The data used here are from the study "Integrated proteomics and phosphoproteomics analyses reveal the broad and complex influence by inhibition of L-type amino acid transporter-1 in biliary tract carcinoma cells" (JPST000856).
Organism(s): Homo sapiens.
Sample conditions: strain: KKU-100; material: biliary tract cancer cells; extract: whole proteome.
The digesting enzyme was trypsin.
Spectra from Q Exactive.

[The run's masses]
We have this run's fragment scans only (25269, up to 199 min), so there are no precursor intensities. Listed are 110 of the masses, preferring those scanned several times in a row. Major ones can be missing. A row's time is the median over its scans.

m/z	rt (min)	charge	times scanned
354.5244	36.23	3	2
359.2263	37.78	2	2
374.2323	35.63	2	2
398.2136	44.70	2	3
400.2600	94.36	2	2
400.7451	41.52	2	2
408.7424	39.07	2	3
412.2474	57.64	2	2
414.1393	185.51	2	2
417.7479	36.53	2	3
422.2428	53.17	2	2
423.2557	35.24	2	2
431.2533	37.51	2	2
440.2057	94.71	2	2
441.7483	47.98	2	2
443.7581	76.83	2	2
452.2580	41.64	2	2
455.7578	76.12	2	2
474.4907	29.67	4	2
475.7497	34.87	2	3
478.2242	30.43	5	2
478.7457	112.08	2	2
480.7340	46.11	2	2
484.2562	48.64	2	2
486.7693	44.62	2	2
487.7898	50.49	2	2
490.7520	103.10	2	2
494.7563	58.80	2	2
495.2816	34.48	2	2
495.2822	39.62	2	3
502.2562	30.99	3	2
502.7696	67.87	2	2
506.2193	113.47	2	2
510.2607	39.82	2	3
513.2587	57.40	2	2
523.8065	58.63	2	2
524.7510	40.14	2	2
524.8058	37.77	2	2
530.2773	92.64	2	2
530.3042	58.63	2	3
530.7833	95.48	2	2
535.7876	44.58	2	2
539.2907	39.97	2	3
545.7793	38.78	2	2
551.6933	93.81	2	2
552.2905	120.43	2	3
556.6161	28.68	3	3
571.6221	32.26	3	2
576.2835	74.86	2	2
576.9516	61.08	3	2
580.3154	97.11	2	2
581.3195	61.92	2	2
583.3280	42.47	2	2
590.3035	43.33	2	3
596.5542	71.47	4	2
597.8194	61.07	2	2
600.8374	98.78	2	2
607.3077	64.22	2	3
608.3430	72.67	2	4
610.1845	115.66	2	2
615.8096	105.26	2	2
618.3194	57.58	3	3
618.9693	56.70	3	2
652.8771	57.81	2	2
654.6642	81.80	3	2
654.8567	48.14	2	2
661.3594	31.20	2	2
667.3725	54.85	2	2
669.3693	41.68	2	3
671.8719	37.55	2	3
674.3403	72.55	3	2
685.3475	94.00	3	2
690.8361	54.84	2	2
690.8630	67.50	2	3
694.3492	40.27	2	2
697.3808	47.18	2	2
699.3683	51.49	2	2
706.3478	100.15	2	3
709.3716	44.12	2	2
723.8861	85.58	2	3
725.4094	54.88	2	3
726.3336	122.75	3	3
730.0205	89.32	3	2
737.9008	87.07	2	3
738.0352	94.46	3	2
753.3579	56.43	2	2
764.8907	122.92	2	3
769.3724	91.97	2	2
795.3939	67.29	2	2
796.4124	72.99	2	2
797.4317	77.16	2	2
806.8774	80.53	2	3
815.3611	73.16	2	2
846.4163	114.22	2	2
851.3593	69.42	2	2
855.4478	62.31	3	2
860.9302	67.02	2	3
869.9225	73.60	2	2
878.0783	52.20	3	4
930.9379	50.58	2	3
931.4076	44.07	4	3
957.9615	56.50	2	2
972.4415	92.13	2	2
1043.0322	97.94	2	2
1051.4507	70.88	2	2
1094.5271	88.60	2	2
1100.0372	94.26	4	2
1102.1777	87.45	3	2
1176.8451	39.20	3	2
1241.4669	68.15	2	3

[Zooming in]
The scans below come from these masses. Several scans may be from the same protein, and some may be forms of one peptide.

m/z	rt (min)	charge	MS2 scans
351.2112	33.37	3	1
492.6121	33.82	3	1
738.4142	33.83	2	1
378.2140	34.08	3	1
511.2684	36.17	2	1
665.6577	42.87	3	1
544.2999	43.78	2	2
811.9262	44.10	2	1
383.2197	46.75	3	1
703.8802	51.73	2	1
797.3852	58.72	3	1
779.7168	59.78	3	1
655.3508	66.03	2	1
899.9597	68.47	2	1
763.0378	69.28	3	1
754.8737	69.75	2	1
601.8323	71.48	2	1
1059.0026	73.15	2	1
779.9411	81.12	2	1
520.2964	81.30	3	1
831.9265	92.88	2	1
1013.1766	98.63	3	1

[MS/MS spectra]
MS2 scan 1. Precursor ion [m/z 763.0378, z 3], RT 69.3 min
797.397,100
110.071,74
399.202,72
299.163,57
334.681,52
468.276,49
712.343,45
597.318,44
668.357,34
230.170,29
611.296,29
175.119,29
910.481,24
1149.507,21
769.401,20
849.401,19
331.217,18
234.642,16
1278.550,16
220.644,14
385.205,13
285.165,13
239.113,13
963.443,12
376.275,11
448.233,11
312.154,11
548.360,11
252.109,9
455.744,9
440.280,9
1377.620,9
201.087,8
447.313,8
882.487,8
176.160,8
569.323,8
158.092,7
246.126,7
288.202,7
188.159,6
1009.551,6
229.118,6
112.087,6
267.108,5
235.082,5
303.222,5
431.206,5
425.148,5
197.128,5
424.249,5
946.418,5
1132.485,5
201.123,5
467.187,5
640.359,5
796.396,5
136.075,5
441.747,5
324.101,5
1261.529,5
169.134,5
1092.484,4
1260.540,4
Annotated peaks: 175.12 y1 +R | 288.20 y2 +I | 448.23 y3 +C[Carbamidomethyl] | 611.30 y4 +Y | 712.34 y5 +T | 849.40 y6 +H | 963.44 y7 +N | 1092.48 y8 +E | 1149.51 y9 +G | 1278.55 y10 +E | 1377.62 y11 +V | 331.22 b1 +[TMT6plex]-T | 468.28 b2 +H | 234.64 b2++ | 597.32 b3 +E | 299.16 b3++ | 668.36 b4 +A | 334.68 b4++ | 797.40 b5 +E | 399.20 b5++ | 910.48 b6 +I | 455.74 b6++ | 1009.55 b7 +V | 158.09 y1-NH3 | 431.21 y3-NH3 | 946.42 y7-NH3 | 1132.49 y9-NH3 | 1260.54 y10-H2O | 1261.53 y10-NH3 | 303.22 a1 | 440.28 a2 | 569.32 a3 | 640.36 a4 | 769.40 a5 | 882.49 a6 | 201.09 EA internal | 201.12 VE-CO internal | 229.12 VE internal | 239.11 HT internal | 252.11 NH internal | 267.11 HE internal | 324.10 YC[Carbamidomethyl] internal | 425.15 TYC[Carbamidomethyl] internal | 467.19 HEAE internal | 110.07 imm. H | 112.09 imm. R-NH3 | 136.08 imm. Y | 230.17 intact tag
Best match: [TMT6plex]-THEAEIVEGENHTYC[Carbamidomethyl]IR (99%)

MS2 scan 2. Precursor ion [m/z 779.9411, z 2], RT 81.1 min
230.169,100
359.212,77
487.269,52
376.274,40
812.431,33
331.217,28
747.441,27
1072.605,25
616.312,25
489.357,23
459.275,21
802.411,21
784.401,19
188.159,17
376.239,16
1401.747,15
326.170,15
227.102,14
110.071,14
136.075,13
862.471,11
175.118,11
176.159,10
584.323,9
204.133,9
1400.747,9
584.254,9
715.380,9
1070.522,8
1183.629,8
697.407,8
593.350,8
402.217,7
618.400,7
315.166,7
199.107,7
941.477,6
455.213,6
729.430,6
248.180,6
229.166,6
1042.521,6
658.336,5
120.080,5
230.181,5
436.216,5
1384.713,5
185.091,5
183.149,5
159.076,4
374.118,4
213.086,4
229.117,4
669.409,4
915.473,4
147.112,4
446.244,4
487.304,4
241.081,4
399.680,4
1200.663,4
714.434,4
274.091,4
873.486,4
Annotated peaks: 376.27 y1 +K[TMT6plex] | 489.36 y2 +L | 618.40 y3 +E | 747.44 y4 +E | 862.47 y5 +D | 1072.61 y7 +PL | 1200.66 y8 +Q | 359.21 b1 +[TMT6plex]-E | 487.27 b2 +Q | 584.32 b3 +P | 697.41 b4 +L | 812.43 b5 +D | 941.48 b6 +E | 1070.52 b7 +E | 729.43 y4-H2O | 1183.63 y8-NH3 | 331.22 a1 | 459.28 a2 | 669.41 a4 | 1042.52 a7 | 229.12 LD internal | 326.17 PLD internal | 374.12 DEE internal | 455.21 PLDE internal | 584.25 PLDEE internal | 230.17 intact tag
Best match: [TMT6plex]-EQPLDEELK[TMT6plex] (99%)

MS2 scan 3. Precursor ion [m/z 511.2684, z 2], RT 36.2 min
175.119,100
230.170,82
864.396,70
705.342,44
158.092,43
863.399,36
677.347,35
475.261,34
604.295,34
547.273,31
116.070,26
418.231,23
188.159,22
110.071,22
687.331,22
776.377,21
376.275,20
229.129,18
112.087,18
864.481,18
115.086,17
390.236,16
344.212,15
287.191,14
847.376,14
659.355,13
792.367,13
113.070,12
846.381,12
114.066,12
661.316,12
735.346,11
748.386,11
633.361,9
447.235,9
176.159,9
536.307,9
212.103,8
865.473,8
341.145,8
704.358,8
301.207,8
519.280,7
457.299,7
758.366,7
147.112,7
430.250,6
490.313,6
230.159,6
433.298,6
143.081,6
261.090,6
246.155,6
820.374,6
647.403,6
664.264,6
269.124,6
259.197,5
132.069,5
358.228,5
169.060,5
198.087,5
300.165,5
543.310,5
Annotated peaks: 175.12 y1 +R | 246.16 y2 +A | 475.26 y5 +GTA | 735.35 y7 +ME | 287.19 b1 +[TMT6plex]-G | 418.23 b2 +M | 547.27 b3 +E | 604.30 b4 +G | 705.34 b5 +T | 776.38 b6 +A | 158.09 y1-NH3 | 229.13 y2-NH3 | 300.17 y3-NH3 | 687.33 b5-H2O | 758.37 b6-H2O | 259.20 a1 | 390.24 a2 | 519.28 a3 | 677.35 a5 | 748.39 a6 | 115.09 AA-CO internal | 143.08 AA internal | 261.09 ME internal | 112.09 imm. R-NH3 | 230.17 intact tag
Best match: [TMT6plex]-GMEGTAAR (99%)

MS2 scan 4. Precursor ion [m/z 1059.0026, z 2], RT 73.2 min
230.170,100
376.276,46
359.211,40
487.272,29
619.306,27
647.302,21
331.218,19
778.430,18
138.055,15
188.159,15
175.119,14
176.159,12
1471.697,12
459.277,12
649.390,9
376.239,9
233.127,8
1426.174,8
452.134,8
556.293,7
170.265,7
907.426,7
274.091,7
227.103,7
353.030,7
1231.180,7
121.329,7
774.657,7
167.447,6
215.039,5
Annotated peaks: 376.28 y1 +K[TMT6plex] | 649.39 y3 +C[Carbamidomethyl]I | 778.43 y4 +E | 359.21 b1 +[TMT6plex]-E | 487.27 b2 +Q | 647.30 b3 +C[Carbamidomethyl] | 907.43 b5 +PY | 331.22 a1 | 459.28 a2 | 619.31 a3 | 230.17 intact tag
Best match: [TMT6plex]-EQC[Carbamidomethyl]PYTSEDEC[Carbamidomethyl]IK[TMT6plex] (90%)

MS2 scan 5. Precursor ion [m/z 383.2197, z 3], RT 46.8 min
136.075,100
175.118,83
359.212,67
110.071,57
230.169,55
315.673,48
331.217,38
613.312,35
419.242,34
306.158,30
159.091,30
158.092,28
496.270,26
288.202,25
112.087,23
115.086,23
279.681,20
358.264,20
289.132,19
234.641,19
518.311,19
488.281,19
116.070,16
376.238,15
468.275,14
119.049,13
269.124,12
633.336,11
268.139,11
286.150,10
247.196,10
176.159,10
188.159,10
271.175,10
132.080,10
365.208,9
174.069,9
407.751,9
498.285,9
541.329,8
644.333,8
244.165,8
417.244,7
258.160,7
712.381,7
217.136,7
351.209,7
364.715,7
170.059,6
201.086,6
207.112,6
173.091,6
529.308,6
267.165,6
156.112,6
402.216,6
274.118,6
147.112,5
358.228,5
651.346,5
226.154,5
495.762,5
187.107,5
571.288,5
Annotated peaks: 175.12 y1 +R | 306.16 y2 +M | 419.24 y3 +I | 518.31 y4 +V | 633.34 y5 +D | 359.21 b1 +[TMT6plex]-E | 258.16 b2++ +R | 315.67 b3++ +D | 365.21 b4++ +V | 158.09 y1-NH3 | 289.13 y2-NH3 | 402.22 y3-NH3 | 498.29 b2-NH3 | 613.31 b3-NH3 | 712.38 b4-NH3 | 331.22 a1 | 112.09 imm. R-NH3 | 230.17 intact tag
Best match: [TMT6plex]-ERDVIMR (99%)

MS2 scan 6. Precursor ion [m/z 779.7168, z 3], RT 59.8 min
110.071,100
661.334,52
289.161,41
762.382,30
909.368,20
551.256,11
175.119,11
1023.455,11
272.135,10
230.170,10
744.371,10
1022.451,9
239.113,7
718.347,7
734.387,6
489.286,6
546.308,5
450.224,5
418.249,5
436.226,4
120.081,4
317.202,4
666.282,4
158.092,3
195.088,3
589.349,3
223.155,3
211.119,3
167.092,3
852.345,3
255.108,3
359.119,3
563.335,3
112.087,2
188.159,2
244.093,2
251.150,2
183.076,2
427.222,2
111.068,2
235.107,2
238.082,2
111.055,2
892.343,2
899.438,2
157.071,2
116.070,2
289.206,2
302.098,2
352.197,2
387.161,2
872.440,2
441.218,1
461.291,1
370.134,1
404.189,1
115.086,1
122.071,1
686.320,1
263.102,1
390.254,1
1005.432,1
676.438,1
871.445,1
Annotated peaks: 175.12 y1 +R | 289.16 y3 +GG | 436.23 y4 +F | 551.26 y5 +D | 666.28 y6 +D | 251.15 b2++ +[TMT6plex]-DR | 661.33 b3 +C[Carbamidomethyl] | 158.09 y1-NH3 | 272.14 y3-NH3 | 317.20 a1 | 112.09 imm. R-NH3 | 120.08 imm. F | 230.17 intact tag
Best match: [TMT6plex]-DRC[Carbamidomethyl]PLSSSSLEIPDDFGGR (40%)

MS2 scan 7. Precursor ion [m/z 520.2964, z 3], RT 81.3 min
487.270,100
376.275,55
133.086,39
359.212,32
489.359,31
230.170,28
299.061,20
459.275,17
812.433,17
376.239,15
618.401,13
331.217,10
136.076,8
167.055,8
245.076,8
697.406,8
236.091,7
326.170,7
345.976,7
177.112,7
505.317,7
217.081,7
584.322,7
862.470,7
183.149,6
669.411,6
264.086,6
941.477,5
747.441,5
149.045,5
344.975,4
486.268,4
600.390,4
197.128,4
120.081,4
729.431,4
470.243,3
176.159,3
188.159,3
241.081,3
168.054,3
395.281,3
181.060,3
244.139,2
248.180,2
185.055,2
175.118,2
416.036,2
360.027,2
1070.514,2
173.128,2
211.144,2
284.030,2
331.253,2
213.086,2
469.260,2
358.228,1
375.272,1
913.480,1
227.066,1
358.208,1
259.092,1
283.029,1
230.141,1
The same neutral mass as scan 2, at another charge and at about the same time. The peaks in common include that scan's b5, b6, b7, y1, y2, y3, y4 and y5.
Annotated peaks: 376.28 y1 +K[TMT6plex] | 489.36 y2 +L | 618.40 y3 +E | 747.44 y4 +E | 862.47 y5 +D | 358.21 y7+++ +PL | 359.21 b1 +[TMT6plex]-E | 487.27 b2 +Q | 584.32 b3 +P | 697.41 b4 +L | 812.43 b5 +D | 941.48 b6 +E | 1070.51 b7 +E | 600.39 y3-H2O | 729.43 y4-H2O | 469.26 b2-H2O | 470.24 b2-NH3 | 331.22 a1 | 459.28 a2 | 669.41 a4 | 913.48 a6 | 183.15 PL-CO internal | 211.14 PL internal | 217.08 DE-CO internal | 227.07 DE-H2O internal | 241.08 EE-H2O internal | 245.08 DE internal | 259.09 EE internal | 326.17 PLD internal | 230.17 intact tag
Best match: [TMT6plex]-EQPLDEELK[TMT6plex] (99%)

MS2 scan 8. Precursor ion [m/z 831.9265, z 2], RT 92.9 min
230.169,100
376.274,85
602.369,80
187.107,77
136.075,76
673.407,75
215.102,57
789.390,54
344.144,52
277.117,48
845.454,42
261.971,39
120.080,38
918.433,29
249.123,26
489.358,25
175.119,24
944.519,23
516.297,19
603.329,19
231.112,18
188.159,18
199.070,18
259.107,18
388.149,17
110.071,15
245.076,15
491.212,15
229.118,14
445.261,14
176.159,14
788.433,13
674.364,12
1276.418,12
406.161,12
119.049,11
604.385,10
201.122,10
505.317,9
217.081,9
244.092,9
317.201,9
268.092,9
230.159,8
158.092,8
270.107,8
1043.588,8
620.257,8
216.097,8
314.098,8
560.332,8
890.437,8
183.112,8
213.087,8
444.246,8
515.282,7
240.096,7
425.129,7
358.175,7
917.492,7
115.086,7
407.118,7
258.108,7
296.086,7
Annotated peaks: 376.27 y1 +K[TMT6plex] | 505.32 y2 +E | 602.37 y3 +P | 673.41 y4 +A | 788.43 y5 +D | 845.45 y6 +G | 944.52 y7 +V | 1043.59 y8 +V | 215.10 b2 +DV | 344.14 b3 +E | 491.21 b4 +F | 620.26 b5 +E | 187.11 a2 | 201.12 VE-CO internal | 229.12 VE internal | 244.09 GDA internal | 249.12 EF-CO internal | 259.11 EF-H2O internal | 277.12 EF internal | 388.15 EFE-H2O internal | 406.16 EFE internal | 120.08 imm. F | 230.17 intact tag
Best match: DVEFEVVGDAPEK[TMT6plex] (99%)

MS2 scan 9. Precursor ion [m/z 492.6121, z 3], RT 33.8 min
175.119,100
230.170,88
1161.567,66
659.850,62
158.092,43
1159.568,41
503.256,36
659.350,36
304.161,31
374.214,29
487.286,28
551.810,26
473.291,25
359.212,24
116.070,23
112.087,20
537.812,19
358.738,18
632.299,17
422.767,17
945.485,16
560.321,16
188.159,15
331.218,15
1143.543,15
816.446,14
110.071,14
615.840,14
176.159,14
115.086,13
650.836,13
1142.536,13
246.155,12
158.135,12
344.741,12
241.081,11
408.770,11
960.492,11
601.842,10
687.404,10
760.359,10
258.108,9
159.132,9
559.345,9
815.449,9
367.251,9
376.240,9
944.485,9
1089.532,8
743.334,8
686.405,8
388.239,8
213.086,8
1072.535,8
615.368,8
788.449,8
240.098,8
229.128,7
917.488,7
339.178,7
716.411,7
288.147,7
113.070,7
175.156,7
Annotated peaks: 175.12 y1 +R | 246.16 y2 +A | 374.21 y3 +Q | 503.26 y4 +E | 632.30 y5 +E | 760.36 y6 +Q | 359.21 b1 +[TMT6plex]-E | 358.74 b2++ +K[TMT6plex] | 422.77 b3++ +Q | 487.29 b4++ +E | 551.81 b5++ +E | 615.84 b6++ +Q | 158.09 y1-NH3 | 229.13 y2-NH3 | 743.33 y6-NH3 | 331.22 a1 | 615.37 K[TMT6plex]QE internal | 112.09 imm. R-NH3 | 230.17 intact tag
Best match: [TMT6plex]-EK[TMT6plex]QEEQAR (99%)

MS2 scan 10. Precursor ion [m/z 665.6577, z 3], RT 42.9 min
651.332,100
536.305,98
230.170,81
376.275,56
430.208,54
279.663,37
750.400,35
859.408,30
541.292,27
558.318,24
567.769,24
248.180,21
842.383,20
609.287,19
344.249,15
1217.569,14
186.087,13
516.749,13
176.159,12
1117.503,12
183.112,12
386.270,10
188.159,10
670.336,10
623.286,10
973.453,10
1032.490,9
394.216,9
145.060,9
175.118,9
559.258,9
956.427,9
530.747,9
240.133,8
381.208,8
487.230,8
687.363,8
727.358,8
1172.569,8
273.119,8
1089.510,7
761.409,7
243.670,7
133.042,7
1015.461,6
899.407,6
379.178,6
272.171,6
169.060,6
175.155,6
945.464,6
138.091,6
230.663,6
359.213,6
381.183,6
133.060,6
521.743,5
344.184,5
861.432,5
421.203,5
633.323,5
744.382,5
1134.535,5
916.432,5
Annotated peaks: 376.28 y1 +K[TMT6plex] | 536.31 y2 +C[Carbamidomethyl] | 651.33 y3 +D | 750.40 y4 +V | 386.27 b1 +[TMT6plex]-R | 558.32 b3 +GD | 279.66 b3++ | 687.36 b4 +E | 344.18 b4++ | 744.38 b5 +G | 859.41 b6 +D | 430.21 b6++ | 916.43 b7 +G | 973.45 b8 +G | 487.23 b8++ | 530.75 b9++ +S | 1117.50 b10 +G | 559.26 b10++ | 623.29 b11++ +Q | 633.32 y3-H2O | 861.43 y5-NH3 | 541.29 b3-NH3 | 670.34 b4-NH3 | 727.36 b5-NH3 | 842.38 b6-NH3 | 421.20 b6-H2O++ | 899.41 b7-NH3 | 956.43 b8-NH3 | 521.74 b9-H2O++ | 1089.51 a10 | 145.06 GS internal | 186.09 GQ internal | 273.12 SGQ internal | 133.04 imm. C(cam) | 230.17 intact tag
Best match: [TMT6plex]-RGDEGDGGSGQVDC[Carbamidomethyl]K[TMT6plex] (99%)

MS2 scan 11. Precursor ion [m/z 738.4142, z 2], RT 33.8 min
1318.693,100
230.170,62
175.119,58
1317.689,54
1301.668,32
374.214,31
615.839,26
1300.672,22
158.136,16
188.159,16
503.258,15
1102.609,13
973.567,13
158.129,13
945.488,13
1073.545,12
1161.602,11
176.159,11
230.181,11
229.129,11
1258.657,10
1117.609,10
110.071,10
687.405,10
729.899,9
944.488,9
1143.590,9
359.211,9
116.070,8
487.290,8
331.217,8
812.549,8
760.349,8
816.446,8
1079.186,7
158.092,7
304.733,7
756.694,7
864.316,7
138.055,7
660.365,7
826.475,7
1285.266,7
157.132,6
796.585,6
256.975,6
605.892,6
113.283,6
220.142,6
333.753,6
The same neutral mass as scan 9, at another charge and at about the same time. The peaks in common include scan 9's b1, b4++, b6++, y1, y3, y4 and y6.
Annotated peaks: 175.12 y1 +R | 374.21 y3 +QA | 503.26 y4 +E | 760.35 y6 +QE | 1117.61 y7 +K[TMT6plex] | 359.21 b1 +[TMT6plex]-E | 973.57 b4 +K[TMT6plex]QE | 487.29 b4++ | 1102.61 b5 +E | 615.84 b6++ +Q | 158.09 y1-NH3 | 229.13 y2-NH3 | 331.22 a1 | 729.90 precursor-NH3++ | 230.17 intact tag
Best match: [TMT6plex]-EK[TMT6plex]QEEQAR (98%)

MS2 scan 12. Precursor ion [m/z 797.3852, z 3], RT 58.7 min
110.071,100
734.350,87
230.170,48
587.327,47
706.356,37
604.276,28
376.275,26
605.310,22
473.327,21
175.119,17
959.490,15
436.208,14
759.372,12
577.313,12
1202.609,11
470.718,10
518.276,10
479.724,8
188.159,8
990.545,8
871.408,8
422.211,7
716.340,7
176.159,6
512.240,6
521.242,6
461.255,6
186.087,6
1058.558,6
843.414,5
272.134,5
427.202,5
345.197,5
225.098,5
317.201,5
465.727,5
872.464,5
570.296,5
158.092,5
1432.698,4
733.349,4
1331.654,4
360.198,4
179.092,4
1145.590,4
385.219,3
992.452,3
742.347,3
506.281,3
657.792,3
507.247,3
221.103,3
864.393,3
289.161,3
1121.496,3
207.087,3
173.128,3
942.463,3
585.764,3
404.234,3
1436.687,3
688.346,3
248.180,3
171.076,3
Annotated peaks: 175.12 y1 +R | 289.16 y2 +N | 587.33 y5 +GQL | 759.37 y7 +GD | 872.46 y8 +L | 959.49 y9 +S | 1058.56 y10 +V | 1145.59 y11 +S | 1202.61 y12 +G | 1331.65 y13 +E | 1432.70 y14 +T | 317.20 b1 +[TMT6plex]-S | 404.23 b2 +S | 461.26 b3 +G | 518.28 b4 +G | 605.31 b5 +S | 734.35 b6 +E | 871.41 b7 +H | 436.21 b7++ | 479.72 b8++ +S | 158.09 y1-NH3 | 272.13 y2-NH3 | 385.22 y3-NH3 | 570.30 y5-NH3 | 742.35 y7-NH3 | 942.46 y9-NH3 | 427.20 b7-H2O++ | 470.72 b8-H2O++ | 521.24 b9-H2O++ | 585.76 b10-H2O++ | 657.79 b12-H2O++ | 577.31 a5 | 706.36 a6 | 843.41 a7 | 186.09 GQ internal | 207.09 HS-H2O internal | 225.10 HS internal | 110.07 imm. H | 230.17 intact tag
Best match: [TMT6plex]-SSGGSEHSTEGSVSLGDGQLNR (99%)

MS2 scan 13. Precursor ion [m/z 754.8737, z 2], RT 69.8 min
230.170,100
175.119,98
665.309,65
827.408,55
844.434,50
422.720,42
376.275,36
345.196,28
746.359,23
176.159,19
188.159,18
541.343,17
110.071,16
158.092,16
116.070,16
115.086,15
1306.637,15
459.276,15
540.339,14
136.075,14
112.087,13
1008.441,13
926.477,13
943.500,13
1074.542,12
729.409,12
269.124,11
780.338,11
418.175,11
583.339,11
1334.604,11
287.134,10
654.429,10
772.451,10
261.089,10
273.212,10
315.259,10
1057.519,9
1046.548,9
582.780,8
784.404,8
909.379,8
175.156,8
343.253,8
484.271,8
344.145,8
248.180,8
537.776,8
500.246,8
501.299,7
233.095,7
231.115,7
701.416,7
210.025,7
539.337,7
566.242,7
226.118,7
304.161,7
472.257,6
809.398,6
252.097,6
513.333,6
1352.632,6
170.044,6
Annotated peaks: 175.12 y1 +R | 304.16 y2 +E | 566.24 y4 +MM | 665.31 y5 +V | 780.34 y6 +D | 909.38 y7 +E | 1008.44 y8 +V | 582.78 y9++ +R | 345.20 b1 +[TMT6plex]-D | 501.30 b2 +R | 729.41 b4 +VE | 844.43 b5 +D | 422.72 b5++ | 943.50 b6 +V | 472.26 b6++ | 1074.54 b7 +M | 537.78 b7++ | 158.09 y1-NH3 | 287.13 y2-NH3 | 418.18 y3-NH3 | 484.27 b2-NH3 | 583.34 b3-NH3 | 827.41 b5-NH3 | 926.48 b6-NH3 | 1057.52 b7-NH3 | 701.42 a4 | 1046.55 a7 | 746.36 precursor-NH3++ | 231.12 VM internal | 233.10 ME-CO internal | 261.09 ME internal | 344.15 VED internal | 500.25 RVED internal | 112.09 imm. R-NH3 | 230.17 intact tag
Best match: [TMT6plex]-DRVEDVMMER (99%)

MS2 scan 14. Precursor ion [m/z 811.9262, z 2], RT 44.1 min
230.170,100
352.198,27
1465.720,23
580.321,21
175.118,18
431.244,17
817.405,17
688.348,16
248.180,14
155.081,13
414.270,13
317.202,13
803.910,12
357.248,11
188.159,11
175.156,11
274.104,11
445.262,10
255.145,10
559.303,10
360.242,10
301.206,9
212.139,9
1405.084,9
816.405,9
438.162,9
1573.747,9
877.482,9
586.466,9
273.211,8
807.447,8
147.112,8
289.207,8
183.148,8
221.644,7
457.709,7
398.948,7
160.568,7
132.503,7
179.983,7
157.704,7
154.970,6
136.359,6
Annotated peaks: 175.12 y1 +R | 580.32 y6 | 807.45 y8 +VQ | 317.20 b1 +[TMT6plex]-S | 431.24 b2 +N | 559.30 b3 +Q | 688.35 b4 +E | 816.41 b5 +Q | 255.15 y2-NH3 | 352.20 y3-NH3 | 289.21 a1 | 230.17 intact tag
Best match: [TMT6plex]-SNQEQVQPGGPPR (99%)

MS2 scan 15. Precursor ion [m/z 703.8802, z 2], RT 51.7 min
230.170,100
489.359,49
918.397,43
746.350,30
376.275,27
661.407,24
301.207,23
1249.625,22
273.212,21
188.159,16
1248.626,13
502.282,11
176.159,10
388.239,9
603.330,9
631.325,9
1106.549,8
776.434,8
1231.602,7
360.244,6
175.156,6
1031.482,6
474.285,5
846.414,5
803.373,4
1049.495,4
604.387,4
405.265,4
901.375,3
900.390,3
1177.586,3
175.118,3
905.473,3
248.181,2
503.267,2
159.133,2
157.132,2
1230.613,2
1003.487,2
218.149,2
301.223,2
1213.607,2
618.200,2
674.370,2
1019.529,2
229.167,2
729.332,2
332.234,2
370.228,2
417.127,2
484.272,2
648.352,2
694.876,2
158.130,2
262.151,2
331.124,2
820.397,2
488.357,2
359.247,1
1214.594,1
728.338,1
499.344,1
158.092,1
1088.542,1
Annotated peaks: 376.28 y1 +K[TMT6plex] | 489.36 y2 +I | 604.39 y3 +D | 661.41 y4 +G | 776.43 y5 +D | 905.47 y6 +E | 1106.55 y8 +SN | 301.21 b1 +[TMT6plex]-A | 388.24 b2 +S | 502.28 b3 +N | 631.33 b4 +E | 746.35 b5 +D | 803.37 b6 +G | 918.40 b7 +D | 1031.48 b8 +I | 359.25 y1-NH3 | 1088.54 y8-H2O | 370.23 b2-H2O | 484.27 b3-H2O | 728.34 b5-H2O | 900.39 b7-H2O | 901.38 b7-NH3 | 273.21 a1 | 360.24 a2 | 474.29 a3 | 603.33 a4 | 1003.49 a8 | 694.88 precursor-H2O++ | 331.12 SNE internal | 417.13 EDGD internal | 230.17 intact tag
Best match: [TMT6plex]-ASNEDGDIK[TMT6plex] (99%)

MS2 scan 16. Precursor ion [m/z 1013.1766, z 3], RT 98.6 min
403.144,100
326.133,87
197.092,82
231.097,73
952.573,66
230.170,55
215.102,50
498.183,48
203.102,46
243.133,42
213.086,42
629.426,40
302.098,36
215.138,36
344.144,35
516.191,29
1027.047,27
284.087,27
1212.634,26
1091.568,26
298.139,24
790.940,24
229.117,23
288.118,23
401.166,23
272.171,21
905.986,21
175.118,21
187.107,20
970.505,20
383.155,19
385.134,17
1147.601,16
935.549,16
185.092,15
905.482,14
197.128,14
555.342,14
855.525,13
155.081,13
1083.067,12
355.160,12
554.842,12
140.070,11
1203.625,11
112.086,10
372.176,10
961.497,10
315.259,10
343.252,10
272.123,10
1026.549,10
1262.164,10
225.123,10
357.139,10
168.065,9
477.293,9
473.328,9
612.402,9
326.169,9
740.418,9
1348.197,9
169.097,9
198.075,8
Annotated peaks: 175.12 y1 +R | 272.17 y2 +P | 629.43 y3 +K[TMT6plex] | 855.53 y5 +PE | 952.57 y6 +P | 554.84 y7++ +R | 905.48 y14++ | 1026.55 y16++ +LE | 1147.60 y18++ +LE | 215.10 b2 +[Acetyl]-AT | 344.14 b3 +E | 401.17 b4 +G | 516.19 b5 +D | 612.40 y3-NH3 | 935.55 y6-NH3 | 961.50 y15-NH3++ | 1203.63 y19-NH3++ | 197.09 b2-H2O | 326.13 b3-H2O | 383.16 b4-H2O | 498.18 b5-H2O | 187.11 a2 | 155.08 GP internal | 203.10 TE-CO internal | 213.09 TE-H2O internal | 215.14 EL-CO internal | 225.12 EL-H2O internal | 229.12 VE internal | 231.10 TE internal | 243.13 EL internal | 272.12 GDV internal | 284.09 EGD-H2O internal | 288.12 TEG internal | 302.10 EGD internal | 372.18 ELE internal | 403.14 TEGD internal | 112.09 imm. R-NH3 | 230.17 intact tag | 555.34 y7++ iso1 | 905.99 y14++ iso1
Best match: [Acetyl]-ATEGDVELELETETSGPERPPEK[TMT6plex]PR (99%)

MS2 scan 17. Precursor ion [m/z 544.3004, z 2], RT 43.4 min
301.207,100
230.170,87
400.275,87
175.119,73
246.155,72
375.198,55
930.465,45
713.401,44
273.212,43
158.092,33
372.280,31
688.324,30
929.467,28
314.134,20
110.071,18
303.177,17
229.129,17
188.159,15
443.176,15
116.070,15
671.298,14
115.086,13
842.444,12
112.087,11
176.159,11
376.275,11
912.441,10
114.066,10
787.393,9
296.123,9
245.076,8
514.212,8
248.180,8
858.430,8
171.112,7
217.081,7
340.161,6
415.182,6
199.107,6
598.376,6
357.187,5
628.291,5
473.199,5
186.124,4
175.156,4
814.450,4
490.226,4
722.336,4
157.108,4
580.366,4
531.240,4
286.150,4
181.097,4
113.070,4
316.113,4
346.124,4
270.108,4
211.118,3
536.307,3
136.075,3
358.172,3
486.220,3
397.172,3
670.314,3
Annotated peaks: 175.12 y1 +R | 246.16 y2 +A | 375.20 y3 +E | 490.23 y4 +D | 688.32 y6 +PT | 787.39 y7 +V | 301.21 b1 +[TMT6plex]-A | 400.28 b2 +V | 598.38 b4 +PT | 713.40 b5 +D | 842.44 b6 +E | 157.11 y1-H2O | 158.09 y1-NH3 | 229.13 y2-NH3 | 357.19 y3-H2O | 358.17 y3-NH3 | 473.20 y4-NH3 | 670.31 y6-H2O | 671.30 y6-NH3 | 580.37 b4-H2O | 273.21 a1 | 372.28 a2 | 814.45 a6 | 171.11 PT-CO internal | 181.10 PT-H2O internal | 199.11 PT internal | 217.08 TD internal | 245.08 DE internal | 296.12 PTD-H2O internal | 314.13 PTD internal | 316.11 DEA internal | 346.12 TDE internal | 443.18 PTDE internal | 514.21 PTDEA internal | 112.09 imm. R-NH3 | 230.17 intact tag
Best match: [TMT6plex]-AVPTDEAR (99%)

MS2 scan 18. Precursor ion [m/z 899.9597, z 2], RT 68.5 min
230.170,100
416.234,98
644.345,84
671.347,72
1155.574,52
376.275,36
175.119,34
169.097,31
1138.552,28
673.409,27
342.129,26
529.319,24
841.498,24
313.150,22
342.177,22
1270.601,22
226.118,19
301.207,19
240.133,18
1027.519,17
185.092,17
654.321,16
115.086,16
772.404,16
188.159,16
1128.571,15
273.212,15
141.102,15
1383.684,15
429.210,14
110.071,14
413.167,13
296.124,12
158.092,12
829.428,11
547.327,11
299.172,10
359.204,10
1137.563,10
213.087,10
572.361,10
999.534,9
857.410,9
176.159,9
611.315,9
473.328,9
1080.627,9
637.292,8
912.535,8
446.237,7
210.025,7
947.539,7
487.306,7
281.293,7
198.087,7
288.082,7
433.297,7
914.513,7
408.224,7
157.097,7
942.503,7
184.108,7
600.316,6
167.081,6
Annotated peaks: 175.12 y1 +R | 359.20 y3 +PS | 446.24 y4 +S | 671.35 y6 +PQ | 857.41 y8 +GE | 429.21 y8++ | 1027.52 y10 +GI | 1155.57 y11 +Q | 1270.60 y12 +N[Deamidated] | 1383.68 y13 +L | 301.21 b1 +[TMT6plex]-A | 416.23 b2 +D | 529.32 b3 +L | 644.35 b4 +N[Deamidated] | 772.40 b5 +Q | 829.43 b6 +G | 942.50 b7 +I | 999.53 b8 +G | 1128.57 b9 +E | 158.09 y1-NH3 | 342.18 y3-NH3 | 654.32 y6-NH3 | 1137.56 y11-H2O | 1138.55 y11-NH3 | 273.21 a1 | 914.51 a7 | 157.10 SP-CO internal | 167.08 SP-H2O internal | 185.09 SP internal | 226.12 PQ internal | 299.17 QGI internal | 313.15 PQS internal | 230.17 intact tag
Best match: [TMT6plex]-ADLN[Deamidated]QGIGEPQSPSR (99%)

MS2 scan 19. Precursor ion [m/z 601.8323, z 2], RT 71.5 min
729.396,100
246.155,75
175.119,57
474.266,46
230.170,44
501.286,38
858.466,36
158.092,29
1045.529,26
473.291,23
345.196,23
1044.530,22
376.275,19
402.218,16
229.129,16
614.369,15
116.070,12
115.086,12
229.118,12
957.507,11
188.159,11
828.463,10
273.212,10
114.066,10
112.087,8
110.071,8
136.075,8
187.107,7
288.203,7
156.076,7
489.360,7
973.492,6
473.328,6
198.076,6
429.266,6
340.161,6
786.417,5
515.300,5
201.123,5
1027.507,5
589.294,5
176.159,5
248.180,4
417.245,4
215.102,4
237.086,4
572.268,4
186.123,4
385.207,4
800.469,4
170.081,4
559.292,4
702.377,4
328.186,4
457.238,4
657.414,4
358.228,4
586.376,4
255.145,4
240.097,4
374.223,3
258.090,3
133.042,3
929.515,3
Annotated peaks: 175.12 y1 +R | 246.16 y2 +A | 474.27 y4 +VE | 589.29 y5 +D | 702.38 y6 +L | 858.47 y8 +GV | 345.20 b1 +[TMT6plex]-D | 402.22 b2 +G | 501.29 b3 +V | 614.37 b4 +L | 729.40 b5 +D | 828.46 b6 +V | 957.51 b7 +E | 158.09 y1-NH3 | 229.13 y2-NH3 | 457.24 y4-NH3 | 572.27 y5-NH3 | 374.22 a2 | 473.29 a3 | 586.38 a4 | 800.47 a6 | 929.52 a7 | 187.11 DV-CO internal | 201.12 LD-CO internal | 215.10 DV internal | 229.12 LD internal | 328.19 VLD internal | 385.21 GVLD internal | 112.09 imm. R-NH3 | 230.17 intact tag
Best match: [TMT6plex]-DGVLDVEAR (99%)

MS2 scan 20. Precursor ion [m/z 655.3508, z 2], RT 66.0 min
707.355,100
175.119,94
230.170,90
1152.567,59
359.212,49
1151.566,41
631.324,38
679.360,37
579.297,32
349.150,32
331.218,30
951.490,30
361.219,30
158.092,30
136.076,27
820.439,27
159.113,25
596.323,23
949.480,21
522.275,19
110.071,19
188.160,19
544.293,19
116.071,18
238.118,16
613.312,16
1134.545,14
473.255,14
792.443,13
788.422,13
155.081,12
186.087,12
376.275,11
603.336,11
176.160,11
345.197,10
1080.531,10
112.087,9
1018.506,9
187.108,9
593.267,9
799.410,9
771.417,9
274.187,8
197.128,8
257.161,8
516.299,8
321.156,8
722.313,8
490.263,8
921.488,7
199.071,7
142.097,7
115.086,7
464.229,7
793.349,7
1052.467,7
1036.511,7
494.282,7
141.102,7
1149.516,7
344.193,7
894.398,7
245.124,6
Annotated peaks: 175.12 y1 +R | 274.19 y2 +V | 361.22 y3 +S | 490.26 y4 +E | 788.42 y7 +GQI | 951.49 y8 +Y | 359.21 b1 +[TMT6plex]-E | 522.28 b2 +Y | 579.30 b3 +G | 707.36 b4 +Q | 820.44 b5 +I | 949.48 b6 +E | 1036.51 b7 +S | 158.09 y1-NH3 | 257.16 y2-NH3 | 344.19 y3-NH3 | 1018.51 b7-H2O | 331.22 a1 | 494.28 a2 | 679.36 a4 | 792.44 a5 | 921.49 a6 | 159.11 SV-CO internal | 186.09 GQ internal | 187.11 SV internal | 349.15 YGQ internal | 112.09 imm. R-NH3 | 136.08 imm. Y | 230.17 intact tag
Best match: [TMT6plex]-EYGQIESVR (99%)

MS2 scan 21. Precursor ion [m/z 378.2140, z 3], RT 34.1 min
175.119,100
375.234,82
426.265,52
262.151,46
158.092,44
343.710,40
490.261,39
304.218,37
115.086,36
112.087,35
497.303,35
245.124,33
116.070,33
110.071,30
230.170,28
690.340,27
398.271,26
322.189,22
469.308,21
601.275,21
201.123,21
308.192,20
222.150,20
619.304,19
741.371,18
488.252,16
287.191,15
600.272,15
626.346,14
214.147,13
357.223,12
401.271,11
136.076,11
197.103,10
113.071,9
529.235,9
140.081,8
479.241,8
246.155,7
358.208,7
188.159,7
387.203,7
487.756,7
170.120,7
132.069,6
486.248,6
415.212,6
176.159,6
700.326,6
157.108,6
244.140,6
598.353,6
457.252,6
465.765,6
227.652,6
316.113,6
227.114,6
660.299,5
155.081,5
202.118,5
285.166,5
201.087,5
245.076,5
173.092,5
Annotated peaks: 175.12 y1 +R | 262.15 y2 +S | 375.23 y3 +L | 490.26 y4 +D | 619.30 y5 +E | 690.34 y6 +A | 287.19 b1 +[TMT6plex]-G | 222.15 b2++ +R | 322.19 b4++ +AE | 157.11 y1-H2O | 158.09 y1-NH3 | 244.14 y2-H2O | 245.12 y2-NH3 | 357.22 y3-H2O | 358.21 y3-NH3 | 415.21 y7-NH3++ | 426.27 b2-NH3 | 497.30 b3-NH3 | 626.35 b4-NH3 | 741.37 b5-NH3 | 173.09 AE-CO internal | 201.09 AE internal | 201.12 LS internal | 245.08 ED internal | 316.11 AED internal | 112.09 imm. R-NH3 | 230.17 intact tag
Best match: [TMT6plex]-GRAEDLSR (99%)

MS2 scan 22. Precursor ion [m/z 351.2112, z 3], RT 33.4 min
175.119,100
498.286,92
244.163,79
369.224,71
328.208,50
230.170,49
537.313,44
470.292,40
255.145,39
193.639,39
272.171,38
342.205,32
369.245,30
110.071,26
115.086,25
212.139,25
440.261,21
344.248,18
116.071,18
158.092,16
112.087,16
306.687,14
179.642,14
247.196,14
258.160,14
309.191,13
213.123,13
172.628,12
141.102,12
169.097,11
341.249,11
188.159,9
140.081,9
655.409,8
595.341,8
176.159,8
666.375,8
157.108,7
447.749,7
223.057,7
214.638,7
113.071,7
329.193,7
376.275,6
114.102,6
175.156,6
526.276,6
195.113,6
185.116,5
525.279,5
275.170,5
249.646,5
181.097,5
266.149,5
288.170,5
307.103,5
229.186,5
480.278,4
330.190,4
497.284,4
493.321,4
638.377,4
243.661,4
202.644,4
Annotated peaks: 175.12 y1 +R | 272.17 y2 +P | 369.22 y3 +P | 185.12 y3++ | 440.26 y4 +A | 537.31 y5 +P | 258.16 b2++ +[TMT6plex]-ER | 306.69 b3++ +P | 342.21 b4++ +A | 157.11 y1-H2O | 158.09 y1-NH3 | 255.15 y2-NH3 | 498.29 b2-NH3 | 249.65 b2-NH3++ | 595.34 b3-NH3 | 666.38 b4-NH3 | 141.10 PA-CO internal | 169.10 PA internal | 195.11 PP internal | 266.15 PAP internal | 112.09 imm. R-NH3 | 230.17 intact tag
Best match: [TMT6plex]-ERPAPPR (98%)

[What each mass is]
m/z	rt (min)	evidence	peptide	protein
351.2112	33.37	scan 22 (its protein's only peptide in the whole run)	[TMT6plex]-ERPAPPR	MAP1A (or a close relative) (rests on one peptide)
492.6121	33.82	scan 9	[TMT6plex]-EK[TMT6plex]QEEQAR	LAMB1
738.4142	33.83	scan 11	[TMT6plex]-EK[TMT6plex]QEEQAR	LAMB1
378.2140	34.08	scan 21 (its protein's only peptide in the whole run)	[TMT6plex]-GRAEDLSR	MRM3 (rests on one peptide)
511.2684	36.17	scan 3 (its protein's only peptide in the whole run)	[TMT6plex]-GMEGTAAR	KIF4A (rests on one peptide)
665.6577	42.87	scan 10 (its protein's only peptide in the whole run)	[TMT6plex]-RGDEGDGGSGQVDC[Carbamidomethyl]K[TMT6plex]	CUL7 (rests on one peptide)
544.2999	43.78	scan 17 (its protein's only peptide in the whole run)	[TMT6plex]-AVPTDEAR	RAB11B (or a close relative) (rests on one peptide)
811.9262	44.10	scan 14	[TMT6plex]-SNQEQVQPGGPPR	HELZ2
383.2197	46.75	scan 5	[TMT6plex]-ERDVIMR	EIF4A1 (or a close relative)
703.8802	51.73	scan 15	[TMT6plex]-ASNEDGDIK[TMT6plex]	UBA2
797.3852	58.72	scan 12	[TMT6plex]-SSGGSEHSTEGSVSLGDGQLNR	LARP4
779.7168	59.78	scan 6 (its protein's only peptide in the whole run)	[TMT6plex]-DRC[Carbamidomethyl]PLSSSSLEIPDDFGGR (only a guess)	TTC14, if the peptide is right (rests on one peptide)
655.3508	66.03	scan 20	[TMT6plex]-EYGQIESVR	RBM34
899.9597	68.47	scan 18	[TMT6plex]-ADLN[Deamidated]QGIGEPQSPSR	EFHD2
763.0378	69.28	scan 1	[TMT6plex]-THEAEIVEGENHTYC[Carbamidomethyl]IR	FLNA
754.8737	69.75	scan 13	[TMT6plex]-DRVEDVMMER	LAMB1
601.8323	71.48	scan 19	[TMT6plex]-DGVLDVEAR	HELZ2
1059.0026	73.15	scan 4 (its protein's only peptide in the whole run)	[TMT6plex]-EQC[Carbamidomethyl]PYTSEDEC[Carbamidomethyl]IK[TMT6plex]	PARP14 (rests on one peptide)
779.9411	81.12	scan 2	[TMT6plex]-EQPLDEELK[TMT6plex]	ATP1A1
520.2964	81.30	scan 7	[TMT6plex]-EQPLDEELK[TMT6plex]	ATP1A1
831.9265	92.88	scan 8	DVEFEVVGDAPEK[TMT6plex]	UBA2
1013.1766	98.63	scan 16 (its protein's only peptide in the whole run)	[Acetyl]-ATEGDVELELETETSGPERPPEK[TMT6plex]PR	HYPK (rests on one peptide)

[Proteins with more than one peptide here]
- Scans 8 and 15: 2 peptides of SUMO-activating enzyme subunit 2 (UBA2, Q9UBT2). These scans cover residues 228-236 and 541-553 of its 640 residues.
- Scans 9, 11 and 13: 2 peptides of Laminin subunit beta-1 (LAMB1, P07942). These scans cover residues 1354-1363 and 1369-1376 of its 1786 residues.
- Scans 14 and 19: 2 peptides of 3'-5' exoribonuclease HELZ2 (HELZ2, Q9BYK8). These scans cover residues 1629-1637 and 2441-2453 of its 2896 residues.